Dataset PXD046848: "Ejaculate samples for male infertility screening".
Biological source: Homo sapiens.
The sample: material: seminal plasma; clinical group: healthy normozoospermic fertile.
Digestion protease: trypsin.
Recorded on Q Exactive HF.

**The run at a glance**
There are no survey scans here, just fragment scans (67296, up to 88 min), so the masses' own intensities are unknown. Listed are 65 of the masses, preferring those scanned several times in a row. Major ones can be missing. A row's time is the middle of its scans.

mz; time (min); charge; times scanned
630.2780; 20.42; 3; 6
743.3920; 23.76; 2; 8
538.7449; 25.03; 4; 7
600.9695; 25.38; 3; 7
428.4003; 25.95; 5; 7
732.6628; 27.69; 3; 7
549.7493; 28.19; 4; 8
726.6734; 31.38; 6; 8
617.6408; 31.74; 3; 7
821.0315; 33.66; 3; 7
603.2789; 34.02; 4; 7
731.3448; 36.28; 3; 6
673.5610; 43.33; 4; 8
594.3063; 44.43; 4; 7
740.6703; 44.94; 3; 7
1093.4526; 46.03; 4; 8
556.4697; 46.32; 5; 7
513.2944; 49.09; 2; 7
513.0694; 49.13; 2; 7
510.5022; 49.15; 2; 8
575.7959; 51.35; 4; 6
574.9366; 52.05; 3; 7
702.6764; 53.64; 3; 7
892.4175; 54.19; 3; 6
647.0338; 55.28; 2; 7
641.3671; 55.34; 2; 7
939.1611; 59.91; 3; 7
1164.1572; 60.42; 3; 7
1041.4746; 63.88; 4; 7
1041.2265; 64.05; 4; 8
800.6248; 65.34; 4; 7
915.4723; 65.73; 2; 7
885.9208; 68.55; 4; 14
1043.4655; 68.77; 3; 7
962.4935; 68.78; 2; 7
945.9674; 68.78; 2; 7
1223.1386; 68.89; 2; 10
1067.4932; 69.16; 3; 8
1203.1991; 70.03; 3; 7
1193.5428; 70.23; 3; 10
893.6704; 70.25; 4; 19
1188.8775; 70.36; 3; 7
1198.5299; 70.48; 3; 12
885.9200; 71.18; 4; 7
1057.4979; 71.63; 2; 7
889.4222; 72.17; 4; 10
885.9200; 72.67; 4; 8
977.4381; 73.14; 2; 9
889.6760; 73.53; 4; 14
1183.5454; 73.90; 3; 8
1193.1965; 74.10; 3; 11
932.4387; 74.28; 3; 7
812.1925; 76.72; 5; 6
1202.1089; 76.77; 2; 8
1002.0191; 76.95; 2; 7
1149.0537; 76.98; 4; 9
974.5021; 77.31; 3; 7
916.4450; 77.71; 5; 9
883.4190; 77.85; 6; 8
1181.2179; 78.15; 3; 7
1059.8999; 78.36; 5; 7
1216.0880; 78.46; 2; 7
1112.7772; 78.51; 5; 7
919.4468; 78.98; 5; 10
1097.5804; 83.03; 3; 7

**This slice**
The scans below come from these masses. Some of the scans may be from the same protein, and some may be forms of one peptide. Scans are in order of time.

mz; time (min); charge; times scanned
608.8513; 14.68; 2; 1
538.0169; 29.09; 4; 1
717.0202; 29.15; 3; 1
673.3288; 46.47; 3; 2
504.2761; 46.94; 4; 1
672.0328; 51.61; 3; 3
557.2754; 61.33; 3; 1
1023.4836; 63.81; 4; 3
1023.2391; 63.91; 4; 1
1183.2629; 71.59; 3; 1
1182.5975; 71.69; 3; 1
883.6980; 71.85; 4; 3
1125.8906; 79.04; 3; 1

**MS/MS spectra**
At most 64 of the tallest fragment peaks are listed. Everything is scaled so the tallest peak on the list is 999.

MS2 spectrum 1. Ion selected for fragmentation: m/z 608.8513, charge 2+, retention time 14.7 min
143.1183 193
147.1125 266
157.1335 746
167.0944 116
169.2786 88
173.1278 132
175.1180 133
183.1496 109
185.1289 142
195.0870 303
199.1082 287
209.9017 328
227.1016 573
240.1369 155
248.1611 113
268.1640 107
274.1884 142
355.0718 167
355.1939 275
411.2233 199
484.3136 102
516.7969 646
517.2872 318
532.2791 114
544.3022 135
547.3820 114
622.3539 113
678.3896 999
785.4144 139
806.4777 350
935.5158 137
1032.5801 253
Annotated peaks:
147.1125 → y1 +K
248.1611 → y2 +T
678.3896 → y6
935.5158 → y8 +EK
1032.5801 → y9 +P
516.7969 → y9 2+
185.1289 → b2 +AL
411.2233 → b4 +PE
806.4777 → b8
157.1335 → a2
199.1082 → internal PE-CO
227.1016 → internal PE
268.1640 → internal PAV
532.2791 → internal PAVYT
622.3539 → internal PEKPAV
Sequence: ALPEKPAVYTK 0.99
From: Kallikrein-2 (KLK2, P20151)

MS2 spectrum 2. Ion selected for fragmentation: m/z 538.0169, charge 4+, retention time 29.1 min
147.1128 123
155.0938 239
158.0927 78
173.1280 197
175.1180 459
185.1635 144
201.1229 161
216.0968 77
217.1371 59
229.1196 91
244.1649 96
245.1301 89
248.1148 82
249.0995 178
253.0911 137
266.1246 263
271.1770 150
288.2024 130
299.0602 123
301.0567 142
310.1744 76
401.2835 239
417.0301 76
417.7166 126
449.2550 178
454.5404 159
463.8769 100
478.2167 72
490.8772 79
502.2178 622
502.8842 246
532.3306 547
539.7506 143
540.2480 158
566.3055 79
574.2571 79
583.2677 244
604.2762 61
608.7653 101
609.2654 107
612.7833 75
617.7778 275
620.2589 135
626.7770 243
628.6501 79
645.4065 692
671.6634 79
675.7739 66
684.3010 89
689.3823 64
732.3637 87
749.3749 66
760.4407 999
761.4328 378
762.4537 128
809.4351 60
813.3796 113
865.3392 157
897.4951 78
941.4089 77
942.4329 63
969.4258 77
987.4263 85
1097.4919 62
Annotated peaks:
175.1180 → y1 +R
288.2024 → y2 +L
401.2835 → y3 +L
532.3306 → y4 +M
645.4065 → y5 +L
760.4407 → y6 +D
897.4951 → y7 +H
449.2550 → y7 2+
628.6501 → y16 3+
266.1246 → b2 +HQ
417.7166 → b7 2+
539.7506 → b9 2+ +ED
583.2677 → b10 2+ +S
626.7770 → b11 2+ +S
463.8769 → b12 3+ +H
502.2178 → b13 3+ +D
158.0927 → y1-NH3
271.1770 → y2-NH3
248.1148 → b2-H2O
249.0995 → b2-NH3
574.2571 → b10-H2O 2+
617.7778 → b11-H2O 2+
173.1280 → internal SL-CO
201.1229 → internal SL
216.0968 → internal QS
217.1371 → internal LM-CO
229.1196 → internal DL
245.1301 → internal LM
253.0911 → internal HD
540.2480 → b9 2+ isotope
Sequence: HQSLRPDEDSSHDLMLLR 0.99
From: Kallikrein-2 (KLK2, P20151)

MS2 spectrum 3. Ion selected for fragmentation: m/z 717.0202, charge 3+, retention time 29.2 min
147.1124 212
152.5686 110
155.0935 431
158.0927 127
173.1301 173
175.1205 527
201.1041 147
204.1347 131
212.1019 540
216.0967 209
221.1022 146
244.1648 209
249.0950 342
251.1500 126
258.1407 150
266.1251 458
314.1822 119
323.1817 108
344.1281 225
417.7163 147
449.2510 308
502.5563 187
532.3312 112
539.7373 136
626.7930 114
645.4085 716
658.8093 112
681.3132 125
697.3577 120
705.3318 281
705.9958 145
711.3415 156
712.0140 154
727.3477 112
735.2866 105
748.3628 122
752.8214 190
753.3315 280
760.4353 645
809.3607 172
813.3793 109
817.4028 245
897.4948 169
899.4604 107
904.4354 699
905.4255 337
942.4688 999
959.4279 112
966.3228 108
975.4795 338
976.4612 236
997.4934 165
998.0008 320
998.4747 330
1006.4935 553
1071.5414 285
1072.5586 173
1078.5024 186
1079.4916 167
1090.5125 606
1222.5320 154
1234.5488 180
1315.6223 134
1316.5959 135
Same neutral mass as scan 2, at another charge and at about the same time. The peaks in common include scan 2's b2, b7 2+, y1, y4, y5, y6, y7 and y7 2+.
Annotated peaks:
175.1205 → y1 +R
532.3312 → y4 +MLL
645.4085 → y5 +L
760.4353 → y6 +D
897.4948 → y7 +H
449.2510 → y7 2+
1071.5414 → y9 +SS
1315.6223 → y11 +ED
942.4688 → y16 2+
1006.4935 → y17 2+ +Q
266.1251 → b2 +HQ
417.7163 → b7 2+
1078.5024 → b9 +ED
626.7930 → b11 2+ +SS
752.8214 → b13 2+ +HD
809.3607 → b14 2+ +L
158.0927 → y1-NH3
997.4934 → y17-H2O 2+
998.0008 → y17-NH3 2+
249.0950 → b2-NH3
817.4028 → b7-NH3
1234.5488 → b11-H2O
711.3415 → p-NH3 3+
216.0967 → internal QS
Sequence: HQSLRPDEDSSHDLMLLR 0.99
From: Kallikrein-2 (KLK2, P20151)

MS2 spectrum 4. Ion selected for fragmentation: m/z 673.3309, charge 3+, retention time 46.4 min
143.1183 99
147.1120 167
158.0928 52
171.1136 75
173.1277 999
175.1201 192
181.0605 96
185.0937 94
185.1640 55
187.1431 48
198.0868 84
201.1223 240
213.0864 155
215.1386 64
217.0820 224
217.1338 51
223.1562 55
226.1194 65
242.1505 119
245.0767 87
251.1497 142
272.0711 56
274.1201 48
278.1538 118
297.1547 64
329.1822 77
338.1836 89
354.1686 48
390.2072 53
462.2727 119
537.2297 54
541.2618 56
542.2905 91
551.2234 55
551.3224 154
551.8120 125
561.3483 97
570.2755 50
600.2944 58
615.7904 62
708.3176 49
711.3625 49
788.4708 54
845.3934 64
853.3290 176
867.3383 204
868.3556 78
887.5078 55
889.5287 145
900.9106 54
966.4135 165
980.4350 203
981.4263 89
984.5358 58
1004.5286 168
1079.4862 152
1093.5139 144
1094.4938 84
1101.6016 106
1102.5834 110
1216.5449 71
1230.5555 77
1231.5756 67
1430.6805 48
Annotated peaks: no assignments
Sequence: not identified

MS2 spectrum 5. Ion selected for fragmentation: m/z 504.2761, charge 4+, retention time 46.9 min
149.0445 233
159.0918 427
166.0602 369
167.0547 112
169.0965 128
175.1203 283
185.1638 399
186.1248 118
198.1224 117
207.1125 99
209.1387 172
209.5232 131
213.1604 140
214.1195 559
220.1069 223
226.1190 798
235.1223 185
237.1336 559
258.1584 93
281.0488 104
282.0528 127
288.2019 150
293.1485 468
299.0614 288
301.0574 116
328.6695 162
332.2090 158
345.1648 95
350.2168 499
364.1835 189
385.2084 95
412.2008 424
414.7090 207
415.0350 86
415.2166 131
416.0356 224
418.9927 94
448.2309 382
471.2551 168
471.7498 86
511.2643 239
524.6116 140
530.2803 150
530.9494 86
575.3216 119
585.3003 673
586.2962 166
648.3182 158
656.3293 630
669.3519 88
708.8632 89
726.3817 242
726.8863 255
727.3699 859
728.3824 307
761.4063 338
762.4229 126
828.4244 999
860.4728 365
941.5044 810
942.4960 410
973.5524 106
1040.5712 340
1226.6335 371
Annotated peaks:
175.1203 → y1 +R
761.4063 → y6
471.2551 → b4
828.4244 → b7 +EDL
941.5044 → b8 +L
Sequence: QTLQEDLLRRFPDLNR 0.45 / another sequence or form 0.55
From: DNA mismatch repair protein Msh2 (MSH2, P43246), if the peptide is right

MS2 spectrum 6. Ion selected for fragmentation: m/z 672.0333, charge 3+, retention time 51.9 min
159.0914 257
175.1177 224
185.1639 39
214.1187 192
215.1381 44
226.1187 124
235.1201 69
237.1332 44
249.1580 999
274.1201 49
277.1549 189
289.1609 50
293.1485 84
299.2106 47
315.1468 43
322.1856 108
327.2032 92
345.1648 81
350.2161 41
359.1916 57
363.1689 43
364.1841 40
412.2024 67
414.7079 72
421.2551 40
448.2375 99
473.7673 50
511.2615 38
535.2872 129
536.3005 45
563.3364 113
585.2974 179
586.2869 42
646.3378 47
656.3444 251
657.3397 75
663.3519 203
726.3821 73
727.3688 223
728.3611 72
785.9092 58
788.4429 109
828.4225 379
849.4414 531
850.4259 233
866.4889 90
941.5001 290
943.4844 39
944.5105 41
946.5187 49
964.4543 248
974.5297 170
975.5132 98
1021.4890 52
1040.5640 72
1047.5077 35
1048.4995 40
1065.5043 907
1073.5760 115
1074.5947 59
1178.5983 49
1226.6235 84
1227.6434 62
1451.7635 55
Annotated peaks:
175.1177 → y1 +R
289.1609 → y2 +N
1073.5760 → y8
828.4225 → b7
941.5001 → b8 +L
Sequence: QTLQEDLLRRFPDLNR 0.90
From: DNA mismatch repair protein Msh2 (MSH2, P43246)

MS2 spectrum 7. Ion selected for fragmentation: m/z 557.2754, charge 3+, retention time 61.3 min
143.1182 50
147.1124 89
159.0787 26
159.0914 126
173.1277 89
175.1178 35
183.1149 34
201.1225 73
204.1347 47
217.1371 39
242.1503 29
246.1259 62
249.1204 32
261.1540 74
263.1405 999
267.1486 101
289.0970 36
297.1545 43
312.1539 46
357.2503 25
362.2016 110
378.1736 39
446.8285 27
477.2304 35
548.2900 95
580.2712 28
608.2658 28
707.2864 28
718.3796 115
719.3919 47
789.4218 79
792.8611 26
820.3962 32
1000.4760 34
Annotated peaks:
147.1124 → y1 +K
204.1347 → y2 +G
261.1540 → y3 +G
362.2016 → y4 +T
548.2900 → y5 +W
718.3796 → y7 +GL
789.4218 → y8 +A
201.1225 → b2 +VT
477.2304 → b4 +EF
608.2658 → b5 +M
183.1149 → b2-H2O
312.1539 → b3-H2O
173.1277 → a2
242.1503 → internal AGL
289.0970 → internal C(+57.02)AG
159.0914 → imm(W)
Sequence: VTEFMLC(+57.02)AGLWTGGK 0.99
From: Kallikrein-2 (KLK2, P20151)

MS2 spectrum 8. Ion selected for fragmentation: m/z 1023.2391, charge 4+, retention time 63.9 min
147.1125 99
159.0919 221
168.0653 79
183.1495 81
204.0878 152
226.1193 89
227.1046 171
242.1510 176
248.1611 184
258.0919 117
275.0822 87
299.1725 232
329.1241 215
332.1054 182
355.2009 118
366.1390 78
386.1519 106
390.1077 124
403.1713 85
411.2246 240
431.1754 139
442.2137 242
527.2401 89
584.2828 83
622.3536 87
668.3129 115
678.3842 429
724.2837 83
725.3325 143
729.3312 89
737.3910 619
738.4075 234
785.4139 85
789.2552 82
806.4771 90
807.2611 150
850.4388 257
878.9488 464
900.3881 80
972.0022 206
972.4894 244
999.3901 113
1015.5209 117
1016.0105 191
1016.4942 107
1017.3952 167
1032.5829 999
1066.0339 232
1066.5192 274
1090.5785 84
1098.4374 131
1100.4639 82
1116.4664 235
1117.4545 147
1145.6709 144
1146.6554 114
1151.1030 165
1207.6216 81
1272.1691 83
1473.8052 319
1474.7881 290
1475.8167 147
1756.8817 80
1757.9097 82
Annotated peaks:
147.1125 → y1 +K
248.1611 → y2 +T
411.2246 → y3 +Y
678.3842 → y6 +PAV
806.4771 → y7 +K
1032.5829 → y9 +PE
1145.6709 → y10 +L
1473.8052 → y13 +PC(+57.02)A
737.3910 → y13 2+
850.4388 → y15 2+ +PE
1756.8817 → y16 +G
878.9488 → y16 2+
972.0022 → y17 2+ +W
1015.5209 → y18 2+ +S
1066.0339 → y19 2+ +T
1151.1030 → y21 2+ +GI
807.2611 → b9
1017.3952 → b11 +PL
1116.4664 → b12 +V
789.2552 → b9-H2O
999.3901 → b11-H2O
1098.4374 → b12-H2O
227.1046 → internal PE
242.1510 → internal LQ
258.0919 → internal PC(+57.02)
275.0822 → internal C(+57.02)N
299.1725 → internal LQG
332.1054 → internal C(+57.02)NG
355.2009 → internal PEK
390.1077 → internal C(+57.02)GGD
431.1754 → internal VC(+57.02)NG
442.2137 → internal PC(+57.02)AL
622.3536 → internal PEKPAV
668.3129 → internal PEPC(+57.02)AL
159.0919 → imm(W)
Sequence: DTC(+57.02)GGDSGGPLVC(+57.02)NGVLQGITSWGPEPC(+57.02)ALPEKPAVYTK as its M+2 isotope 0.85 / another sequence or form 0.15
From: Kallikrein-2 (KLK2, P20151)

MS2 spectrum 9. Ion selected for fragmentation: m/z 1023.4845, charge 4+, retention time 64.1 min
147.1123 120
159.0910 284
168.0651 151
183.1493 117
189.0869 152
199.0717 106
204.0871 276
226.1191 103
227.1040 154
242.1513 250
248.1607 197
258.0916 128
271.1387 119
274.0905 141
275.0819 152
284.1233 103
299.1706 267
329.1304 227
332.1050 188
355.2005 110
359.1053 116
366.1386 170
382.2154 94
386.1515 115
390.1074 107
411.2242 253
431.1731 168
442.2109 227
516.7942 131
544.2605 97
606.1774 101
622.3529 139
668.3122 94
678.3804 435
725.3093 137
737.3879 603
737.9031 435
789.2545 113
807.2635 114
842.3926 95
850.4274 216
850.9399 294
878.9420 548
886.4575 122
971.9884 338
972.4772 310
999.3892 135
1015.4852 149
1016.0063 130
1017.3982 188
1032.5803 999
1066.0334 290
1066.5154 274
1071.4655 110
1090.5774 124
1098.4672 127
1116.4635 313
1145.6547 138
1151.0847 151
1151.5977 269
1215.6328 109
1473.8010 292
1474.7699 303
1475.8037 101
Annotated peaks:
147.1123 → y1 +K
248.1607 → y2 +T
411.2242 → y3 +Y
678.3804 → y6 +PAV
1032.5803 → y9 +PEK
516.7942 → y9 2+
1145.6547 → y10 +L
1473.8010 → y13 +PC(+57.02)A
737.3879 → y13 2+
850.4274 → y15 2+ +PE
878.9420 → y16 2+ +G
971.9884 → y17 2+ +W
1066.0334 → y19 2+ +TS
1151.0847 → y21 2+ +GI
606.1774 → b6
807.2635 → b9 +SGG
1017.3982 → b11 +PL
1116.4635 → b12 +V
199.0717 → b2-H2O
359.1053 → b3-H2O
789.2545 → b9-H2O
999.3892 → b11-H2O
1098.4672 → b12-H2O
189.0869 → a2
227.1040 → internal PE
242.1513 → internal LQ
258.0916 → internal PC(+57.02)
275.0819 → internal C(+57.02)GG
284.1233 → internal GPE
299.1706 → internal LQG
329.1304 → internal PC(+57.02)A
355.2005 → internal PEK
390.1074 → internal C(+57.02)GGD
442.2109 → internal PC(+57.02)AL
622.3529 → internal PEKPAV
668.3122 → internal PEPC(+57.02)AL
159.0910 → imm(W)
Sequence: DTC(+57.02)GGDSGGPLVC(+57.02)N(+0.98)GVLQGITSWGPEPC(+57.02)ALPEKPAVYTK as its M+2 isotope 0.70 / DTC(+57.02)GGDSGGPLVC(+57.02)NGVLQGITSWGPEPC(+57.02)ALPEKPAVYTK as its M+3 isotope 0.20 / another sequence or form 0.10
Either deamidation, or the instrument picked a heavier isotope.
From: Kallikrein-2 (KLK2, P20151)

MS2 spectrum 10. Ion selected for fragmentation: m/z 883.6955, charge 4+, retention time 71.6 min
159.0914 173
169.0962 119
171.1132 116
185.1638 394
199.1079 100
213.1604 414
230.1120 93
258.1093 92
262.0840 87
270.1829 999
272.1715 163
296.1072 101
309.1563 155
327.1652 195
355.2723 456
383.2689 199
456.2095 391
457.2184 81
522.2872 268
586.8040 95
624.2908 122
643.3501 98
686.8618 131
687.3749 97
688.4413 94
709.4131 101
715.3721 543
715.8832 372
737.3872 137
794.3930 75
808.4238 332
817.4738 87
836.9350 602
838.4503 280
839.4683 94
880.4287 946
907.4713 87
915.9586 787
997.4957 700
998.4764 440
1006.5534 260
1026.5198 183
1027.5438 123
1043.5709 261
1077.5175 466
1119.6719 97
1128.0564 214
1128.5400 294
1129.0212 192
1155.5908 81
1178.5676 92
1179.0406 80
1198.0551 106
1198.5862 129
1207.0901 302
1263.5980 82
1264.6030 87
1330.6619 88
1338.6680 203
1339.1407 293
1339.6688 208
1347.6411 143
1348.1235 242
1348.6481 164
Annotated peaks:
272.1715 → y2 +PR
817.4738 → y6
1043.5709 → y8 +PE
522.2872 → y8 2+
586.8040 → y9 2+ +E
643.3501 → y10 2+ +I
686.8618 → y11 2+ +S
715.3721 → y12 2+ +G
808.4238 → y13 2+ +W
836.9350 → y14 2+ +G
880.4287 → y15 2+ +S
915.9586 → y16 2+ +A
997.4957 → y17 2+ +Y
1077.5175 → y18 2+ +C(+57.02)
1178.5676 → y20 2+ +TT
1263.5980 → y22 2+ +LG
1347.6411 → y24 2+ +PA
213.1604 → b2 +VL
270.1829 → b3 +G
383.2689 → b4 +L
709.4131 → b7 +PTQ
838.4503 → b8 +E
1006.5534 → b10 +PA
1026.5198 → y8-NH3
1155.5908 → y9-NH3
1198.0551 → y21-H2O 2+
1338.6680 → y24-H2O 2+
1339.1407 → y24-NH3 2+
185.1638 → a2
355.2723 → a4
169.0962 → internal PA
171.1132 → internal LG
199.1079 → internal PT
230.1120 → internal TQ
258.1093 → internal QE
262.0840 → internal TC(+57.02)
309.1563 → internal PTQ-H2O
327.1652 → internal PTQ
456.2095 → internal PTQE
159.0914 → imm(W)
Sequence: VLGLPTQEPALGTTC(+57.02)YASGWGSIEPEEFLRPR 0.99
From: Kallikrein-2 (KLK2, P20151)

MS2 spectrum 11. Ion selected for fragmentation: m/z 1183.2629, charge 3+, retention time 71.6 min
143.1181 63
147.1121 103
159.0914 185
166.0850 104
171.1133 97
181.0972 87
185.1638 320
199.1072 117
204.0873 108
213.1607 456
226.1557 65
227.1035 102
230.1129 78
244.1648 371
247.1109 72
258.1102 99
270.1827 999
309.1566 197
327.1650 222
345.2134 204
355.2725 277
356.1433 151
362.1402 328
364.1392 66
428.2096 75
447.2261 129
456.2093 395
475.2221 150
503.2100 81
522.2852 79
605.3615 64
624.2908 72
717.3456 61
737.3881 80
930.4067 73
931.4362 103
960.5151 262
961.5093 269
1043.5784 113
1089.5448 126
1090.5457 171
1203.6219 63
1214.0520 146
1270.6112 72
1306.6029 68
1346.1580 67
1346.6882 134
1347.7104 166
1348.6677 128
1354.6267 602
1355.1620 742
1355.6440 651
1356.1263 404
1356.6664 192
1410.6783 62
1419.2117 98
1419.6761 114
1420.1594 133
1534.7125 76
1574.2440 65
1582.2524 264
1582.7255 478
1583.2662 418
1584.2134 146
Annotated peaks:
1043.5784 → y8
522.2852 → y8 2+
1355.6440 → y24 2+
1420.1594 → y25 2+ +E
1534.7125 → y27 2+ +TQ
1583.2662 → y28 2+ +P
213.1607 → b2 +VL
270.1827 → b3 +G
1574.2440 → y28-H2O 2+
185.1638 → a2
309.1566 → internal PTQ-H2O
327.1650 → internal PTQ
356.1433 → internal EPE
456.2093 → internal PTQE
159.0914 → imm(W)
Sequence: VLGLPTQEPALGTTC(+57.02)YASGW(+15.99)GSIEPEEFLRPR 0.35 / another sequence or form 0.65
From: Kallikrein-2 (KLK2, P20151), if the peptide is right

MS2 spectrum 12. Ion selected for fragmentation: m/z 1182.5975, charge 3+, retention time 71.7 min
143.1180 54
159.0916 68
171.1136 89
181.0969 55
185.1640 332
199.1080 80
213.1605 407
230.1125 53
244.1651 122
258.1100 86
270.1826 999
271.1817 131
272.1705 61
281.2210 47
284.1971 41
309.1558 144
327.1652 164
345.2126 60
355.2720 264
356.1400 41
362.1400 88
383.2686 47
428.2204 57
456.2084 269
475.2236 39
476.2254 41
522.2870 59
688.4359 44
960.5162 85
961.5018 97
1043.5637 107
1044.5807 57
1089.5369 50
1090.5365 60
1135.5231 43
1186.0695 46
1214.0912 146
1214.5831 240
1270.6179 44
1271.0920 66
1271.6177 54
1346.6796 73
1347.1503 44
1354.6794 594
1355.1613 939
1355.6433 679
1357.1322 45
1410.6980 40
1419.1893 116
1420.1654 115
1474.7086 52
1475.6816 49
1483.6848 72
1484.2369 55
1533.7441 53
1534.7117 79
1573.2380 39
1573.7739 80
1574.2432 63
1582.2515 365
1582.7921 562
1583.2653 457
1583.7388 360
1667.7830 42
Annotated peaks:
272.1705 → y2 +PR
271.1817 → y4 2+ +LR
688.4359 → y5 +F
1043.5637 → y8 +PEE
522.2870 → y8 2+
1214.0912 → y21 2+
1270.6179 → y22 2+ +L
1354.6794 → y24 2+ +PA
1419.1893 → y25 2+ +E
1533.7441 → y27 2+ +TQ
1582.2515 → y28 2+ +P
213.1605 → b2 +VL
270.1826 → b3 +G
383.2686 → b4 +L
1474.7086 → y26-NH3 2+
1573.2380 → y28-H2O 2+
1573.7739 → y28-NH3 2+
185.1640 → a2
355.2720 → a4
284.1971 → internal LGL
309.1558 → internal PTQ-H2O
327.1652 → internal PTQ
456.2084 → internal PTQE
159.0916 → imm(W)
1214.5831 → y21 2+ isotope
Sequence: VLGLPTQEPALGTTC(+71.04)YASGWGSIEPEEFLRPR 0.30 / another sequence or form 0.70
From: Kallikrein-2 (KLK2, P20151), if the peptide is right

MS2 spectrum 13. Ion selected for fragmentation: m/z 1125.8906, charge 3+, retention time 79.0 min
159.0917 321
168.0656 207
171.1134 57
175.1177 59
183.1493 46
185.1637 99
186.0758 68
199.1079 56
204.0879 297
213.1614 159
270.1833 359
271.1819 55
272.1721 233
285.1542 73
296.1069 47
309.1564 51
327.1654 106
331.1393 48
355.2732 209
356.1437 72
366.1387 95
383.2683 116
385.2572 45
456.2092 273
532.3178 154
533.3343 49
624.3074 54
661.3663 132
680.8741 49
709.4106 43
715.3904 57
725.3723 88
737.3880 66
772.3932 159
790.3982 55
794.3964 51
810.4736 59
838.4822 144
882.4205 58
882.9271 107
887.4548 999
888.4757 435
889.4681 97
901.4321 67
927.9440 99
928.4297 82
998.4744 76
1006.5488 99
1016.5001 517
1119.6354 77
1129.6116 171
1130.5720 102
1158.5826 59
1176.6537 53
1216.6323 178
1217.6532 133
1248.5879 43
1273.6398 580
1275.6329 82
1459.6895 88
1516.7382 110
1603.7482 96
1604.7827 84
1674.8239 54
Against scan 10, the neutral mass is about 156.10 Da lighter. The peaks in common include that scan's b2, b3, b4, b7 and b10. Moved by the same mass: scan 10's y6 to 661.3663 (y5 here), y8 to 887.4548 (y7 here).
Annotated peaks:
272.1721 → y2 +RP
385.2572 → y3 +L
532.3178 → y4 +F
661.3663 → y5 +E
790.3982 → y6 +E
887.4548 → y7 +P
1016.5001 → y8 +E
1216.6323 → y10 +SI
1273.6398 → y11 +G
1516.7382 → y13 +GW
1603.7482 → y14 +S
1674.8239 → y15 +A
213.1614 → b2 +VL
270.1833 → b3 +G
383.2683 → b4 +L
709.4106 → b7 +PTQ
838.4822 → b8 +E
1006.5488 → b10 +PA
1119.6354 → b11 +L
1176.6537 → b12 +G
772.3932 → y6-H2O
998.4744 → y8-H2O
185.1637 → a2
810.4736 → a8
171.1134 → internal LG
199.1079 → internal PT
309.1564 → internal PTQ-H2O
327.1654 → internal PTQ
331.1393 → internal SGW
356.1437 → internal EPE
456.2092 → internal PTQE
159.0917 → imm(W)
Sequence: VLGLPTQEPALGTTC(+57.02)YASGWGSIEPEEFLRP 0.99
From: Kallikrein-2 (KLK2, P20151)

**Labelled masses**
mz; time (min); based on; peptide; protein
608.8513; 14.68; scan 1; ALPEKPAVYTK; KLK2
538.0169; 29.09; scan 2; HQSLRPDEDSSHDLMLLR; KLK2
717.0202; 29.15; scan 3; HQSLRPDEDSSHDLMLLR; KLK2
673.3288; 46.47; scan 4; unknown; -
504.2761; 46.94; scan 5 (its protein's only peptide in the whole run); QTLQEDLLRRFPDLNR (only a guess); MSH2, if the peptide is right (rests on one peptide)
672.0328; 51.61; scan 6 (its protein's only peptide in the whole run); QTLQEDLLRRFPDLNR; MSH2 (rests on one peptide)
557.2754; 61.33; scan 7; VTEFMLC(+57.02)AGLWTGGK; KLK2
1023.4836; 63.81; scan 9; DTC(+57.02)GGDSGGPLVC(+57.02)N(+0.98)GVLQGITSWGPEPC(+57.02)ALPEKPAVYTK as its M+2 isotope (uncertain); KLK2
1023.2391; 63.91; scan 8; DTC(+57.02)GGDSGGPLVC(+57.02)NGVLQGITSWGPEPC(+57.02)ALPEKPAVYTK as its M+2 isotope; KLK2
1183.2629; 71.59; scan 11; VLGLPTQEPALGTTC(+57.02)YASGW(+15.99)GSIEPEEFLRPR (only a guess); KLK2, if the peptide is right
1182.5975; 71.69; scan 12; VLGLPTQEPALGTTC(+71.04)YASGWGSIEPEEFLRPR (only a guess); KLK2, if the peptide is right
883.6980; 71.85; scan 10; VLGLPTQEPALGTTC(+57.02)YASGWGSIEPEEFLRPR; KLK2
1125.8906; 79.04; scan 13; VLGLPTQEPALGTTC(+57.02)YASGWGSIEPEEFLRP; KLK2

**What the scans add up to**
- Scans 1, 2, 3, 7, 8, 9, 10 and 13: 6 peptides of Kallikrein-2 (KLK2, P20151). These scans cover residues 108-125, 138-169 and 192-245 of its 261 residues. Scans 11 and 12 may belong here too.